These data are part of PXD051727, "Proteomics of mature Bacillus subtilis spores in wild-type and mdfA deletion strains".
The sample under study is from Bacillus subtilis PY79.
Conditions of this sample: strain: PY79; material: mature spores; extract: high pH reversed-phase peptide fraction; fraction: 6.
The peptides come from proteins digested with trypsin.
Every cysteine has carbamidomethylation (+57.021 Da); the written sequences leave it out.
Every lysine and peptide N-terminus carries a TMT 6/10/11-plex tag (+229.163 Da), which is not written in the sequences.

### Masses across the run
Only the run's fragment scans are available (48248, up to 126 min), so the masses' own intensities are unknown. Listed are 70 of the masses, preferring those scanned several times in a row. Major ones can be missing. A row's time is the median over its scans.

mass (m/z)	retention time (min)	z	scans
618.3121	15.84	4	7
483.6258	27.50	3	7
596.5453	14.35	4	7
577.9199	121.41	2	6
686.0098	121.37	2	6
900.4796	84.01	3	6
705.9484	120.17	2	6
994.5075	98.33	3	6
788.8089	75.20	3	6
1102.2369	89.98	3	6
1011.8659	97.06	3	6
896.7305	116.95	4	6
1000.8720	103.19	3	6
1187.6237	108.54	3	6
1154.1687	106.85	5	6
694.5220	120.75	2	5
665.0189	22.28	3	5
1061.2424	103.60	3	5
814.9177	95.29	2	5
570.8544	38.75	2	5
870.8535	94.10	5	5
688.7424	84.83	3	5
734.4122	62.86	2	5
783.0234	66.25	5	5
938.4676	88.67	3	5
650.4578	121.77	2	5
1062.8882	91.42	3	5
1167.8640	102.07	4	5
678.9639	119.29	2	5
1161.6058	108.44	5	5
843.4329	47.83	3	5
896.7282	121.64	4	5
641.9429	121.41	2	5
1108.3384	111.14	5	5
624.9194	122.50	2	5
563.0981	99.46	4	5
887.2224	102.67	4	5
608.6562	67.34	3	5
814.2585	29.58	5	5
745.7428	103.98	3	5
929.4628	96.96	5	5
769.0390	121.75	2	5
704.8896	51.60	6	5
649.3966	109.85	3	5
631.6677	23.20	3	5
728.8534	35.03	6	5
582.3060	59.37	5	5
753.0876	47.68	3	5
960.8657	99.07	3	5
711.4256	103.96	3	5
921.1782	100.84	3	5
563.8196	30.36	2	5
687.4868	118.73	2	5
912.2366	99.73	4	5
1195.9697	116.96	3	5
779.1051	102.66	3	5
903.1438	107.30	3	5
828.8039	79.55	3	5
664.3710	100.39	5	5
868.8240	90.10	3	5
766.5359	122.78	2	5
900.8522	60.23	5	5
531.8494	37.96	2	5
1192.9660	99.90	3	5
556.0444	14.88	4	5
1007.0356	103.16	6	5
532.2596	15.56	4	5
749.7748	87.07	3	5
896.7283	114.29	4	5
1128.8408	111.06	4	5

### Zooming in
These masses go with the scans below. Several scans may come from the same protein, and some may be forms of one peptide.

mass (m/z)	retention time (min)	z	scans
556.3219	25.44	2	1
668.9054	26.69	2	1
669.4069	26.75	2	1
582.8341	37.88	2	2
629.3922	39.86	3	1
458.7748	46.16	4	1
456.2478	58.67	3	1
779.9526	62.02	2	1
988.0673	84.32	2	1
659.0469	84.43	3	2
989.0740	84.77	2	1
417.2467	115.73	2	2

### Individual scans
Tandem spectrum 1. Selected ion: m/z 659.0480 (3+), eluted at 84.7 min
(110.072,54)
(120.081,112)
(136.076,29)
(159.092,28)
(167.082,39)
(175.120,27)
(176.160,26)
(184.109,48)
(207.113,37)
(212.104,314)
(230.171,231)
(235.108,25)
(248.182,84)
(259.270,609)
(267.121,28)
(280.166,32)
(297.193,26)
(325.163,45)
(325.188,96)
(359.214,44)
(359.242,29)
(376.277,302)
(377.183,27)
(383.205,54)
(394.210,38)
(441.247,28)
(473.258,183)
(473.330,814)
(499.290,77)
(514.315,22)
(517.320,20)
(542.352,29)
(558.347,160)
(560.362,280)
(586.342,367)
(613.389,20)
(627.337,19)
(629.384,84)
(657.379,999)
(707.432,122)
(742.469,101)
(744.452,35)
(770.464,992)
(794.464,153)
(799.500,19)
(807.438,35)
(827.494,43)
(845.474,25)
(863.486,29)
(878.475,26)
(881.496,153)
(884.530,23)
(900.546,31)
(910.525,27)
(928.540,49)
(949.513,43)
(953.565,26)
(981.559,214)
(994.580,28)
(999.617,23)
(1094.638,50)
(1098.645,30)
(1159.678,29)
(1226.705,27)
Best match: ENIALPNLSSFSPK
Confidence: very strong, 99%
What each peak is: 657.379 (b4+), 770.464 (b5+), 473.330 (y2+), 586.342 (b3+), 212.104 (internal-PN), 376.277 (y1+), 560.362 (y3+), 230.171 (intact tag), 981.559 (b7+), 473.258 (b2+), 558.347 (a3+), 794.464 (y5+), 881.496 (y6+), 707.432 (y4+), 120.081 (imm. F), 742.469 (a5+), 325.188 (internal-LPN), 629.384 (a4+), 1094.638 (b8+), 184.109 (internal-PN-CO), 359.214 (b1+), 207.113 (internal-SF-CO), 542.352 (y3-H2O+), 863.486 (y6-H2O+), 441.247 (y6++), 994.580 (y7+), 953.565 (a7+), 235.108 (internal-SF)

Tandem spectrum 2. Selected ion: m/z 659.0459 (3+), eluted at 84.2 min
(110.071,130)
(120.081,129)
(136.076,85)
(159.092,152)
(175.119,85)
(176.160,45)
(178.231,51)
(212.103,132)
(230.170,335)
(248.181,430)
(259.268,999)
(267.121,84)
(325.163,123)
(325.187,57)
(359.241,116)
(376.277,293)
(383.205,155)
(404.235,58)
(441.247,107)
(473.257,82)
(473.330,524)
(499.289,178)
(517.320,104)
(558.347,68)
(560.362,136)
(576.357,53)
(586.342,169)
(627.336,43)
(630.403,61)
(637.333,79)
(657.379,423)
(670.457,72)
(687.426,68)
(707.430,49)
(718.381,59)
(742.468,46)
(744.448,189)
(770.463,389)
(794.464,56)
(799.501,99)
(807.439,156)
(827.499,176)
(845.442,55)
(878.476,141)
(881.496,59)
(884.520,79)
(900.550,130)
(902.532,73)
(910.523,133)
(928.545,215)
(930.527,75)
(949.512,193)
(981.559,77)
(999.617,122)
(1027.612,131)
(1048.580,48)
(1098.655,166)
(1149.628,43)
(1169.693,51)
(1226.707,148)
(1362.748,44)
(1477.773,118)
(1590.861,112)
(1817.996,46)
The same precursor as scan 1. Shared peaks include that scan's b7+, y1+, y2+, y3+, y4+, y5+, y6+ and y6++.
Best match: ENIALPNLSSFSPK
Confidence: very strong, 99%
What each peak is: 473.330 (y2+), 657.379 (b4+), 770.463 (b5+), 230.170 (intact tag), 376.277 (y1+), 586.342 (b3+), 560.362 (y3+), 120.081 (imm. F), 441.247 (y6++), 473.257 (b2+), 981.559 (b7+), 558.347 (a3+), 881.496 (y6+), 325.187 (internal-LPN), 794.464 (y5+), 707.430 (y4+), 742.468 (a5+)
Looks chimeric with: RAQLETVAAGLYDALR (3+), giving 175.119 (y1+), 359.241 (y3+), 637.333 (y5+), 807.439 (y7+), 827.499 (b5+), 878.476 (y8+), 928.545 (b6+), 949.512 (y9+), 1027.612 (b7+), 1048.580 (y10+), 1098.655 (b8+), 1149.628 (y11+), 1169.693 (b9+), 1226.707 (b10+), 1590.861 (y15+)

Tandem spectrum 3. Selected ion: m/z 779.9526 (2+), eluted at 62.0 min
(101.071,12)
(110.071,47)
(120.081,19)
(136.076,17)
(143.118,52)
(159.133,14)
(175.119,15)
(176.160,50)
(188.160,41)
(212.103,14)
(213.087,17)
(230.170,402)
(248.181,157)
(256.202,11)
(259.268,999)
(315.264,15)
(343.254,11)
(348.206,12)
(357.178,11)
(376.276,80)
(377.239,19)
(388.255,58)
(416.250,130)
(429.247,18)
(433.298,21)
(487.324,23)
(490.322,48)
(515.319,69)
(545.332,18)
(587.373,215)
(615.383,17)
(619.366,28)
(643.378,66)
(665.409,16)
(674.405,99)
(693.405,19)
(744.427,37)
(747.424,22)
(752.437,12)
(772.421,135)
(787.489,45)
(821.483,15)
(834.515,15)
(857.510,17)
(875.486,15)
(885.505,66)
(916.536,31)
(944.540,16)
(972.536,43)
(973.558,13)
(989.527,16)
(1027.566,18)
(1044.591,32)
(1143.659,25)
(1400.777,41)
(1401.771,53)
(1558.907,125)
Best match: WVQELSPGGK
Confidence: very strong, 99%
What each peak is: 230.170 (intact tag), 587.373 (y4+), 772.421 (b4+), 416.250 (b1+), 1558.907 (precursor+), 674.405 (y5+), 376.276 (y1+), 515.319 (b2+), 643.378 (b3+), 885.505 (b5+), 388.255 (a1+), 490.322 (y3+), 787.489 (y6+), 972.536 (b6+), 744.427 (a4+), 1044.591 (y8+), 916.536 (y7+), 1143.659 (y9+), 487.324 (a2+), 433.298 (y2+), 1027.566 (y8-NH3+), 615.383 (a3+), 857.510 (a5+), 944.540 (a6+), 212.103 (internal-PGG), 101.071 (imm. Q), 357.178 (internal-VQE)

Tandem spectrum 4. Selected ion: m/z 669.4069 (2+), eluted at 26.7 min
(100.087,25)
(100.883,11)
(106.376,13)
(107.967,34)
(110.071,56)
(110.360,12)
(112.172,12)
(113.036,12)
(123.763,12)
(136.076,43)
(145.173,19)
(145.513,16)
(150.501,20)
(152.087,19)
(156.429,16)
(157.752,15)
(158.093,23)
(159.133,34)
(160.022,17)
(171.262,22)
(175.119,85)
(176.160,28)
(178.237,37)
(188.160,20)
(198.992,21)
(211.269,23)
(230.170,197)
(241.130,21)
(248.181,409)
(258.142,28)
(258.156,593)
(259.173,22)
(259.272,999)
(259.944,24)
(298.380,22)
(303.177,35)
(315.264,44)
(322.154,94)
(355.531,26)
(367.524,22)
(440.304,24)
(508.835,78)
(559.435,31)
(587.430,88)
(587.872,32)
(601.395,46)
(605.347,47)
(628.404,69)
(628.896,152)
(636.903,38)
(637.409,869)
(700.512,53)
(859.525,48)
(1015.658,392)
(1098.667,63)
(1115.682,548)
Best match: KLVTDM(+15.99)R at M+1
Confidence: weak, 40%
What each peak is: 637.409 (precursor-CH4SO++ M+1), 258.156 (y2-CH4SO+), 1015.658 (b5+), 230.170 (intact tag), 322.154 (y2+), 587.430 (b1+), 175.119 (y1+), 700.512 (b2+), 636.903 (precursor-CH4SO++), 559.435 (a1+), 158.093 (y1-NH3+)

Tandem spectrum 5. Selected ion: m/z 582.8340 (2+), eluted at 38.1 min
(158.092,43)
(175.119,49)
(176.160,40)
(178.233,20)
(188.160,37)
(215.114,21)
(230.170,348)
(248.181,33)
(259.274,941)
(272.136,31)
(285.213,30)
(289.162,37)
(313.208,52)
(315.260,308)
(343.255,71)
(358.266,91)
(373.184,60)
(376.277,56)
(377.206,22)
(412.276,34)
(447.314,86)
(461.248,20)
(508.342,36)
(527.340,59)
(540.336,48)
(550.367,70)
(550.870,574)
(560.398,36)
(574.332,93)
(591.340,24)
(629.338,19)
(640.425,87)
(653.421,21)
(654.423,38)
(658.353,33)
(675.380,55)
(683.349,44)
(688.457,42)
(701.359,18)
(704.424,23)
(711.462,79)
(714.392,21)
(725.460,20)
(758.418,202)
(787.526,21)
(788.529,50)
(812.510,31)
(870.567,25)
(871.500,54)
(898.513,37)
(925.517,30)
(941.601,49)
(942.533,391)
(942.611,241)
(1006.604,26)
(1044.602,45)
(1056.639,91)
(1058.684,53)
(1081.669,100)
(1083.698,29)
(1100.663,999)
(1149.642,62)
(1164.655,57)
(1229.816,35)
Best match: IM(+15.99)TLATGGR
Confidence: strong, 90%
What each peak is: 230.170 (intact tag), 315.260 (a1+), 758.418 (y8-CH4SO+), 574.332 (y6+), 640.425 (b4-CH4SO+), 711.462 (b5-CH4SO+), 343.255 (b1+), 373.184 (y4-NH3+), 527.340 (b3-CH4SO+), 675.380 (y7+), 175.119 (y1+), 158.092 (y1-NH3+), 289.162 (y3+), 658.353 (y7-NH3+), 812.510 (b6-CH4SO+), 272.136 (y3-NH3+), 591.340 (b3+), 704.424 (b4+), 215.114 (y2-NH3+), 461.248 (y5+)

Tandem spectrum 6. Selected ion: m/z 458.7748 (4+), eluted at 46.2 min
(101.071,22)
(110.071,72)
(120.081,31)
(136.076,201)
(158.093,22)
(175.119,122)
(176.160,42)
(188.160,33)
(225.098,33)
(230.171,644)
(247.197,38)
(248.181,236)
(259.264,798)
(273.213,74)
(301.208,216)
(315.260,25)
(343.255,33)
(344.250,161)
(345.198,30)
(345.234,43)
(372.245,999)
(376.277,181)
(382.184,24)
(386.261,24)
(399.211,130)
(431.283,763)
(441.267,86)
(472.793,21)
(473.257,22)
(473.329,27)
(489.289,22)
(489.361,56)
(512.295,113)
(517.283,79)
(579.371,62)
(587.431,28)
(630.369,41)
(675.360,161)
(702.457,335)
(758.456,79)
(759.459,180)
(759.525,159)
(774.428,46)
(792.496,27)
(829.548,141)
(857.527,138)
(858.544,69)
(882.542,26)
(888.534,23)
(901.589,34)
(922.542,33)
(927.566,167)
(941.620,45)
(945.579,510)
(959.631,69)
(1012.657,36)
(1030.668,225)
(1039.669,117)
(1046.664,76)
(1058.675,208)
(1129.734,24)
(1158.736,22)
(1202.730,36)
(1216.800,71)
Best match: KN(+0.98)GVSIVYISHR
Confidence: very strong, 99%
What each peak is: 230.171 (intact tag), 945.579 (b5+), 702.457 (b2+), 136.076 (imm. Y), 927.566 (b5-H2O+), 675.360 (y5+), 399.211 (y3+), 175.119 (y1+), 512.295 (y4+), 110.071 (imm. H), 858.544 (b4+), 579.371 (b7++), 774.428 (y6+), 587.431 (b1+), 382.184 (y3-NH3+), 158.093 (y1-NH3+)

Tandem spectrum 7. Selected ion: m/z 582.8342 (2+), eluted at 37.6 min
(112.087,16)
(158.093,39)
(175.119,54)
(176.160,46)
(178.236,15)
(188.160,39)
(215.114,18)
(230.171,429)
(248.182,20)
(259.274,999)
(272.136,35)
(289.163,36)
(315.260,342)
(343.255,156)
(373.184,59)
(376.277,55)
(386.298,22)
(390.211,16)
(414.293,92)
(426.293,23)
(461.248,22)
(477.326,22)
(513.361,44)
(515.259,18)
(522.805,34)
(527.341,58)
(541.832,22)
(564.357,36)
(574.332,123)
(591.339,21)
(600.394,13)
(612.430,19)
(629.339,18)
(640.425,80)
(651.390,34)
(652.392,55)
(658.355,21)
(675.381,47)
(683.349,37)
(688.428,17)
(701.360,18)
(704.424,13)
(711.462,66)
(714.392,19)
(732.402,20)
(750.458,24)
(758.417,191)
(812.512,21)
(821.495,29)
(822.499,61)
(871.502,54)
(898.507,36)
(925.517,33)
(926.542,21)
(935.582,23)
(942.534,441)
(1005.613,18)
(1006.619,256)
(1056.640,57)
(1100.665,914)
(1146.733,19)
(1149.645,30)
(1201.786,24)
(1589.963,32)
The same precursor as scan 5. Recurring here: that scan's b1+, b3+, b4+, y1+, y3+, y5+, y6+ and y7+.
Best match: IM(+15.99)TLATGGR
Confidence: very strong, 99%
What each peak is: 230.171 (intact tag), 315.260 (a1+), 758.417 (y8-CH4SO+), 343.255 (b1+), 574.332 (y6+), 640.425 (b4-CH4SO+), 711.462 (b5-CH4SO+), 373.184 (y4-NH3+), 527.341 (b3-CH4SO+), 175.119 (y1+), 675.381 (y7+), 158.093 (y1-NH3+), 289.163 (y3+), 272.136 (y3-NH3+), 426.293 (b2-CH4SO+), 461.248 (y5+), 812.512 (b6-CH4SO+), 658.355 (y7-NH3+), 591.339 (b3+), 215.114 (y2-NH3+), 390.211 (y4+), 112.087 (imm. R-NH3), 704.424 (b4+)
Looks chimeric with: LAVSSTK (2+), giving 376.277 (y1+), 414.293 (b2+), 477.326 (y2+), 513.361 (b3+), 564.357 (y3+), 600.394 (b4+), 651.390 (y4+), 750.458 (y5+), 821.495 (y6+)

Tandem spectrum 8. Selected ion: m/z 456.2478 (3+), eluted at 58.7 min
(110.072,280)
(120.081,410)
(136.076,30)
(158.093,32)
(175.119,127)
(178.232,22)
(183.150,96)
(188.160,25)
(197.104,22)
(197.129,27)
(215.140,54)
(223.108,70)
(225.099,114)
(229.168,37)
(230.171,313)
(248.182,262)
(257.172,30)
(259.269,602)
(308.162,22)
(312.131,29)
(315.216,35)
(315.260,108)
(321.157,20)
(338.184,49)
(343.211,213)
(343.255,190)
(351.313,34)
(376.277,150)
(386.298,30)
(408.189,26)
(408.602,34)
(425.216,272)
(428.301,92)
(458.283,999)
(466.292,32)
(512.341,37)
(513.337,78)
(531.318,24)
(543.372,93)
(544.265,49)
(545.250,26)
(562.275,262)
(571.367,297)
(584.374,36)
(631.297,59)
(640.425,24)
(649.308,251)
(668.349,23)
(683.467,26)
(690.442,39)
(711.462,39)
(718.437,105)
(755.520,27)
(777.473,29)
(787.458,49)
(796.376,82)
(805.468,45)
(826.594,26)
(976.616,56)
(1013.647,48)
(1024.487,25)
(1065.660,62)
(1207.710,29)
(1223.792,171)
Best match: IDIFSHSYR
Confidence: very strong, 99%
What each peak is: 458.283 (b2+), 120.081 (imm. F), 230.171 (intact tag), 571.367 (b3+), 110.072 (imm. H), 425.216 (y3+), 562.275 (y4+), 649.308 (y5+), 343.255 (b1+), 175.119 (y1+), 225.099 (internal-SH), 315.260 (a1+), 718.437 (b4+), 543.372 (a3+), 796.376 (y6+), 631.297 (y5-H2O+), 787.458 (b5-H2O+), 338.184 (y2+), 544.265 (y4-H2O+), 805.468 (b5+), 690.442 (a4+), 158.093 (y1-NH3+), 136.076 (imm. Y), 312.131 (internal-SHS), 777.473 (a5+), 408.189 (y3-NH3+), 545.250 (y4-NH3+), 1024.487 (y8+), 197.104 (internal-SH-CO), 321.157 (y2-NH3+)

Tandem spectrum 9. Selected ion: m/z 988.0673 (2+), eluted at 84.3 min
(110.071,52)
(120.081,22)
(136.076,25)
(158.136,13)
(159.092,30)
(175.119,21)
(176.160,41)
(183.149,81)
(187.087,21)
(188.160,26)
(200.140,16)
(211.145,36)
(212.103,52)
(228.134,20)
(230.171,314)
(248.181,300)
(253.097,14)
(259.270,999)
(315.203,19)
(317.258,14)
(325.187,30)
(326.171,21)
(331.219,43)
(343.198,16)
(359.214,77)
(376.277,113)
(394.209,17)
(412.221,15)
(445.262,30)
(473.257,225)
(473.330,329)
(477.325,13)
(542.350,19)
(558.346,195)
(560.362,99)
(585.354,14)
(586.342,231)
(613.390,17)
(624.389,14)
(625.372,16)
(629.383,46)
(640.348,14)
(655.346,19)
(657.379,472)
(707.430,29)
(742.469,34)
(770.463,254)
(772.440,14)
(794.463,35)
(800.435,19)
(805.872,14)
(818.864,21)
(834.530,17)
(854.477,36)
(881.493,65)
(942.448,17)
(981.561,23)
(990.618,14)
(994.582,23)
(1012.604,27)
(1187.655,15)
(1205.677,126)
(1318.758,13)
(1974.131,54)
The same neutral mass as scan 1, in a different charge state and at about the same time. The peaks in common include scan 1's b7+, y1+, y2+, y3+, y4+, y5+, y6+ and y7+.
Best match: ENIALPNLSSFSPK
Confidence: very strong, 99%
What each peak is: 657.379 (b4+), 473.330 (y2+), 230.171 (intact tag), 770.463 (b5+), 586.342 (b3+), 473.257 (b2+), 558.346 (a3+), 1205.677 (y9+), 376.277 (y1+), 560.362 (y3+), 183.149 (internal-LP-CO), 359.214 (b1+), 881.493 (y6+), 212.103 (internal-PN), 629.383 (a4+), 331.219 (a1+), 211.145 (internal-LP), 794.463 (y5+), 742.469 (a5+), 445.262 (a2+), 325.187 (internal-LPN), 707.430 (y4+), 981.561 (b7+), 994.582 (y7+), 120.081 (imm. F), 228.134 (internal-NI), 542.350 (y3-H2O+), 200.140 (internal-NI-CO), 1187.655 (y9-H2O+), 412.221 (internal-PNLS), 640.348 (b4-NH3+), 1318.758 (y10+)

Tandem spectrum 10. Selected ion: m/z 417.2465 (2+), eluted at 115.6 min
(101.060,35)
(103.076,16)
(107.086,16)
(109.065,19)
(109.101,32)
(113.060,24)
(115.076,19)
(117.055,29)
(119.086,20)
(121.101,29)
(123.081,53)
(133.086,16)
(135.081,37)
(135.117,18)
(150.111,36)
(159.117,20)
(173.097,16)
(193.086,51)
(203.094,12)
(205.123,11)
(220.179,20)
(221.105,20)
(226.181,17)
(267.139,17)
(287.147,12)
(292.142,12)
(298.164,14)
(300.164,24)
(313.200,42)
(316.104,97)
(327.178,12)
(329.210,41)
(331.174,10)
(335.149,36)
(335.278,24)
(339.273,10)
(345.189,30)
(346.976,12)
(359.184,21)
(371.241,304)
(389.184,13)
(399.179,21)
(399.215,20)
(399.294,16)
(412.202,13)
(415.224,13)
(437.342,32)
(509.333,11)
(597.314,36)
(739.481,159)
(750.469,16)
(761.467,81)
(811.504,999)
Best match: unknown

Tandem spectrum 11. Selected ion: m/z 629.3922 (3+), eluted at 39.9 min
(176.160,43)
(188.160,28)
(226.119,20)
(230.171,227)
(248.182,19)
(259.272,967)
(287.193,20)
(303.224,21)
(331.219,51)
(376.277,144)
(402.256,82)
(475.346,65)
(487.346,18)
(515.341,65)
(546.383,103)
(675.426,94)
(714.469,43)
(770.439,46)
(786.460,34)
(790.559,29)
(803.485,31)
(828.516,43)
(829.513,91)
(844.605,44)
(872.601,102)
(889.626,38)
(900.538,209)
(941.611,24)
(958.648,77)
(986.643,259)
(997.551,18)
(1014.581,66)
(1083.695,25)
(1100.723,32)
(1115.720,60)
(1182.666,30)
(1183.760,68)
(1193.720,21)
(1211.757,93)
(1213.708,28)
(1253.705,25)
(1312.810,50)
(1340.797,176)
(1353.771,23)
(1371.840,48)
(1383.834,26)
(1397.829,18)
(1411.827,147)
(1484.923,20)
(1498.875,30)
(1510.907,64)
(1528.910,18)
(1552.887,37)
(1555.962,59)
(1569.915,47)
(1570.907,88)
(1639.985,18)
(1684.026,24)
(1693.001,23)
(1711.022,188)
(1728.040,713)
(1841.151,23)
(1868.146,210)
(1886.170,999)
Best match: TAIKNPQEAVK
Confidence: very strong, 99%
What each peak is: 1886.170 (precursor+), 986.643 (b5+), 230.171 (intact tag), 900.538 (y6+), 1340.797 (b8+), 1411.827 (b9+), 376.277 (y1+), 546.383 (y3+), 872.601 (b4+), 675.426 (y4+), 1211.757 (b7+), 402.256 (b2+), 958.648 (a5+), 1183.760 (a7+), 1014.581 (y7+), 515.341 (b3+), 475.346 (y2+), 1510.907 (b10+), 1555.962 (y10+), 331.219 (b1+), 1312.810 (a8+), 1371.840 (y8+), 844.605 (a4+), 786.460 (y5-NH3+), 803.485 (y5+), 1383.834 (a9+), 1083.695 (b6+), 303.224 (a1+), 1484.923 (y9+), 487.346 (a3+), 997.551 (y7-NH3+)
Looks chimeric with: GLGAGANPEVGKK (3+), giving 770.439 (b7+), 790.559 (y3+), 889.626 (y4+), 1115.720 (y6+)

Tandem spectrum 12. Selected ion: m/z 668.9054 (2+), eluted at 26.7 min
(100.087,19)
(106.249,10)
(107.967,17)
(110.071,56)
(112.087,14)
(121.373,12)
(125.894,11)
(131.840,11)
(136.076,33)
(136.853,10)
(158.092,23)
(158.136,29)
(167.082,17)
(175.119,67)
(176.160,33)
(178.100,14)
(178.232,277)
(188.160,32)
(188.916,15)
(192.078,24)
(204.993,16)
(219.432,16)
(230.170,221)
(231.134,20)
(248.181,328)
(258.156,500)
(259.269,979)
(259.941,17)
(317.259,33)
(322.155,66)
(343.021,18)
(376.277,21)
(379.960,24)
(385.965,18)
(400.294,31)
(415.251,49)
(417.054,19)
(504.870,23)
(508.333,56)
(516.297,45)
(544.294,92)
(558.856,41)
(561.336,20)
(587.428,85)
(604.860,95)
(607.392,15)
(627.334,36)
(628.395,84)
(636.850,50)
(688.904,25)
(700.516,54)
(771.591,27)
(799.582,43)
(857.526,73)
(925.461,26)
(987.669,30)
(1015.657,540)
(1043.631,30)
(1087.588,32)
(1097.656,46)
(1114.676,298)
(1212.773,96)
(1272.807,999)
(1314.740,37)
Best match: KLVTDM(+15.99)R
Confidence: weak, 60%
What each peak is: 1015.657 (b5+), 258.156 (y2-CH4SO+), 230.170 (intact tag), 587.428 (b1+), 175.119 (y1+), 322.155 (y2+), 508.333 (b5++), 700.516 (b2+), 799.582 (b3+), 771.591 (a3+), 158.092 (y1-NH3+), 112.087 (imm. R-NH3)

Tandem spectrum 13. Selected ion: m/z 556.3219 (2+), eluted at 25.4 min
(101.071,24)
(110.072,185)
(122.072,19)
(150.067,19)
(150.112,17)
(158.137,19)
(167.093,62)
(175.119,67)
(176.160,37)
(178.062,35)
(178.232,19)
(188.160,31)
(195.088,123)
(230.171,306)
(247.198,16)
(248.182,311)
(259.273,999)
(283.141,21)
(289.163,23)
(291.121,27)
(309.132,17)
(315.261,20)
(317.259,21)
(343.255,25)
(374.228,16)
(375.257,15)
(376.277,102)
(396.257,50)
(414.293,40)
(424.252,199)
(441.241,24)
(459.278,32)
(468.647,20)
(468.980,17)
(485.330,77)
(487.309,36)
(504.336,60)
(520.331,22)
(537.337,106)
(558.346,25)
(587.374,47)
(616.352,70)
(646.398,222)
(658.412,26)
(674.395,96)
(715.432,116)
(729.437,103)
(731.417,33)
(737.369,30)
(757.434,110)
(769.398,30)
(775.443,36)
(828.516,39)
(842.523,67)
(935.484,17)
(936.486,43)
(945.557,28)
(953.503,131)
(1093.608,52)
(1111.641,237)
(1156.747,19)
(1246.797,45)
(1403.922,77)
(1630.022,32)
Best match: ISGEIHAR
Confidence: strong, 90%
What each peak is: 230.171 (intact tag), 1111.641 (precursor+), 110.072 (imm. H), 729.437 (b5+), 616.352 (b4+), 175.119 (y1+), 487.309 (b3+), 769.398 (y7+), 343.255 (b1+), 315.261 (a1+)

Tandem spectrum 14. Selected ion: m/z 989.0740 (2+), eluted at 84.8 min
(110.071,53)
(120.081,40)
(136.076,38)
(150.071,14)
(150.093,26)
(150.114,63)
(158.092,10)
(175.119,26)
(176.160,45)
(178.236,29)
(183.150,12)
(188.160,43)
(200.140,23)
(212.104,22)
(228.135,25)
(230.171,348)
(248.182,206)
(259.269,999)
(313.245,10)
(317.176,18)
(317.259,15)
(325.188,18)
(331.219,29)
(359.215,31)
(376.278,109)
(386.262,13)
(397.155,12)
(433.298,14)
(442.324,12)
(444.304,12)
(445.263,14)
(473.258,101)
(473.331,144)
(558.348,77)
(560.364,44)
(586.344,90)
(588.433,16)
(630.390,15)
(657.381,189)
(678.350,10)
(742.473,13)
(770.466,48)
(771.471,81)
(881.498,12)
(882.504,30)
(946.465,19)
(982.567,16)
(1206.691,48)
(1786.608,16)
Best match: ENIALPNLSSFSPK at M+2
Confidence: very strong, 99%
What each peak is: 230.171 (intact tag), 657.381 (b4+), 473.331 (y2+), 376.278 (y1+), 473.258 (b2+), 586.344 (b3+), 771.471 (b5+ M+1), 558.348 (a3+), 770.466 (b5+), 560.364 (y3+), 120.081 (imm. F), 359.215 (b1+), 882.504 (y6+ M+1), 331.219 (a1+), 325.188 (internal-LPN), 445.263 (a2+), 742.473 (a5+), 881.498 (y6+)

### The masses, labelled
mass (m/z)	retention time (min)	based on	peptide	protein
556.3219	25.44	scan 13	ISGEIHAR	rbsA
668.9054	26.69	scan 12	KLVTDM(+15.99)R (uncertain)	ykoN, if the peptide is right
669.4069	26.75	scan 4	KLVTDM(+15.99)R at M+1 (only a guess)	ykoN, if the peptide is right
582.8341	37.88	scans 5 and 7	IM(+15.99)TLATGGR	rbsA
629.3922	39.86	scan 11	TAIKNPQEAVK	rbsA
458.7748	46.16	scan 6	KN(+0.98)GVSIVYISHR	rbsA
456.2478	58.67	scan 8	IDIFSHSYR	ykoN
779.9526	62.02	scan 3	WVQELSPGGK	ykoN
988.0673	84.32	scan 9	ENIALPNLSSFSPK	rbsA
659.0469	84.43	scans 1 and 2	ENIALPNLSSFSPK	rbsA
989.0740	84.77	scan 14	ENIALPNLSSFSPK at M+2	rbsA
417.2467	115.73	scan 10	unlabelled	-

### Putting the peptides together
- Scans 1, 2, 5, 6, 7, 9, 11, 13 and 14: 5 peptides of Ribose import ATP-binding protein RbsA (rbsA, P36947). These scans cover residues 187-198, 315-325, 348-361, 471-478 and 485-493 of its 493 residues.
- Scans 3 and 8: 2 peptides of Uncharacterized glycosyltransferase YkoN (ykoN, C0SPB9). These scans cover residues 37-45 and 214-223 of its 373 residues. Scans 4 and 12 may belong here too.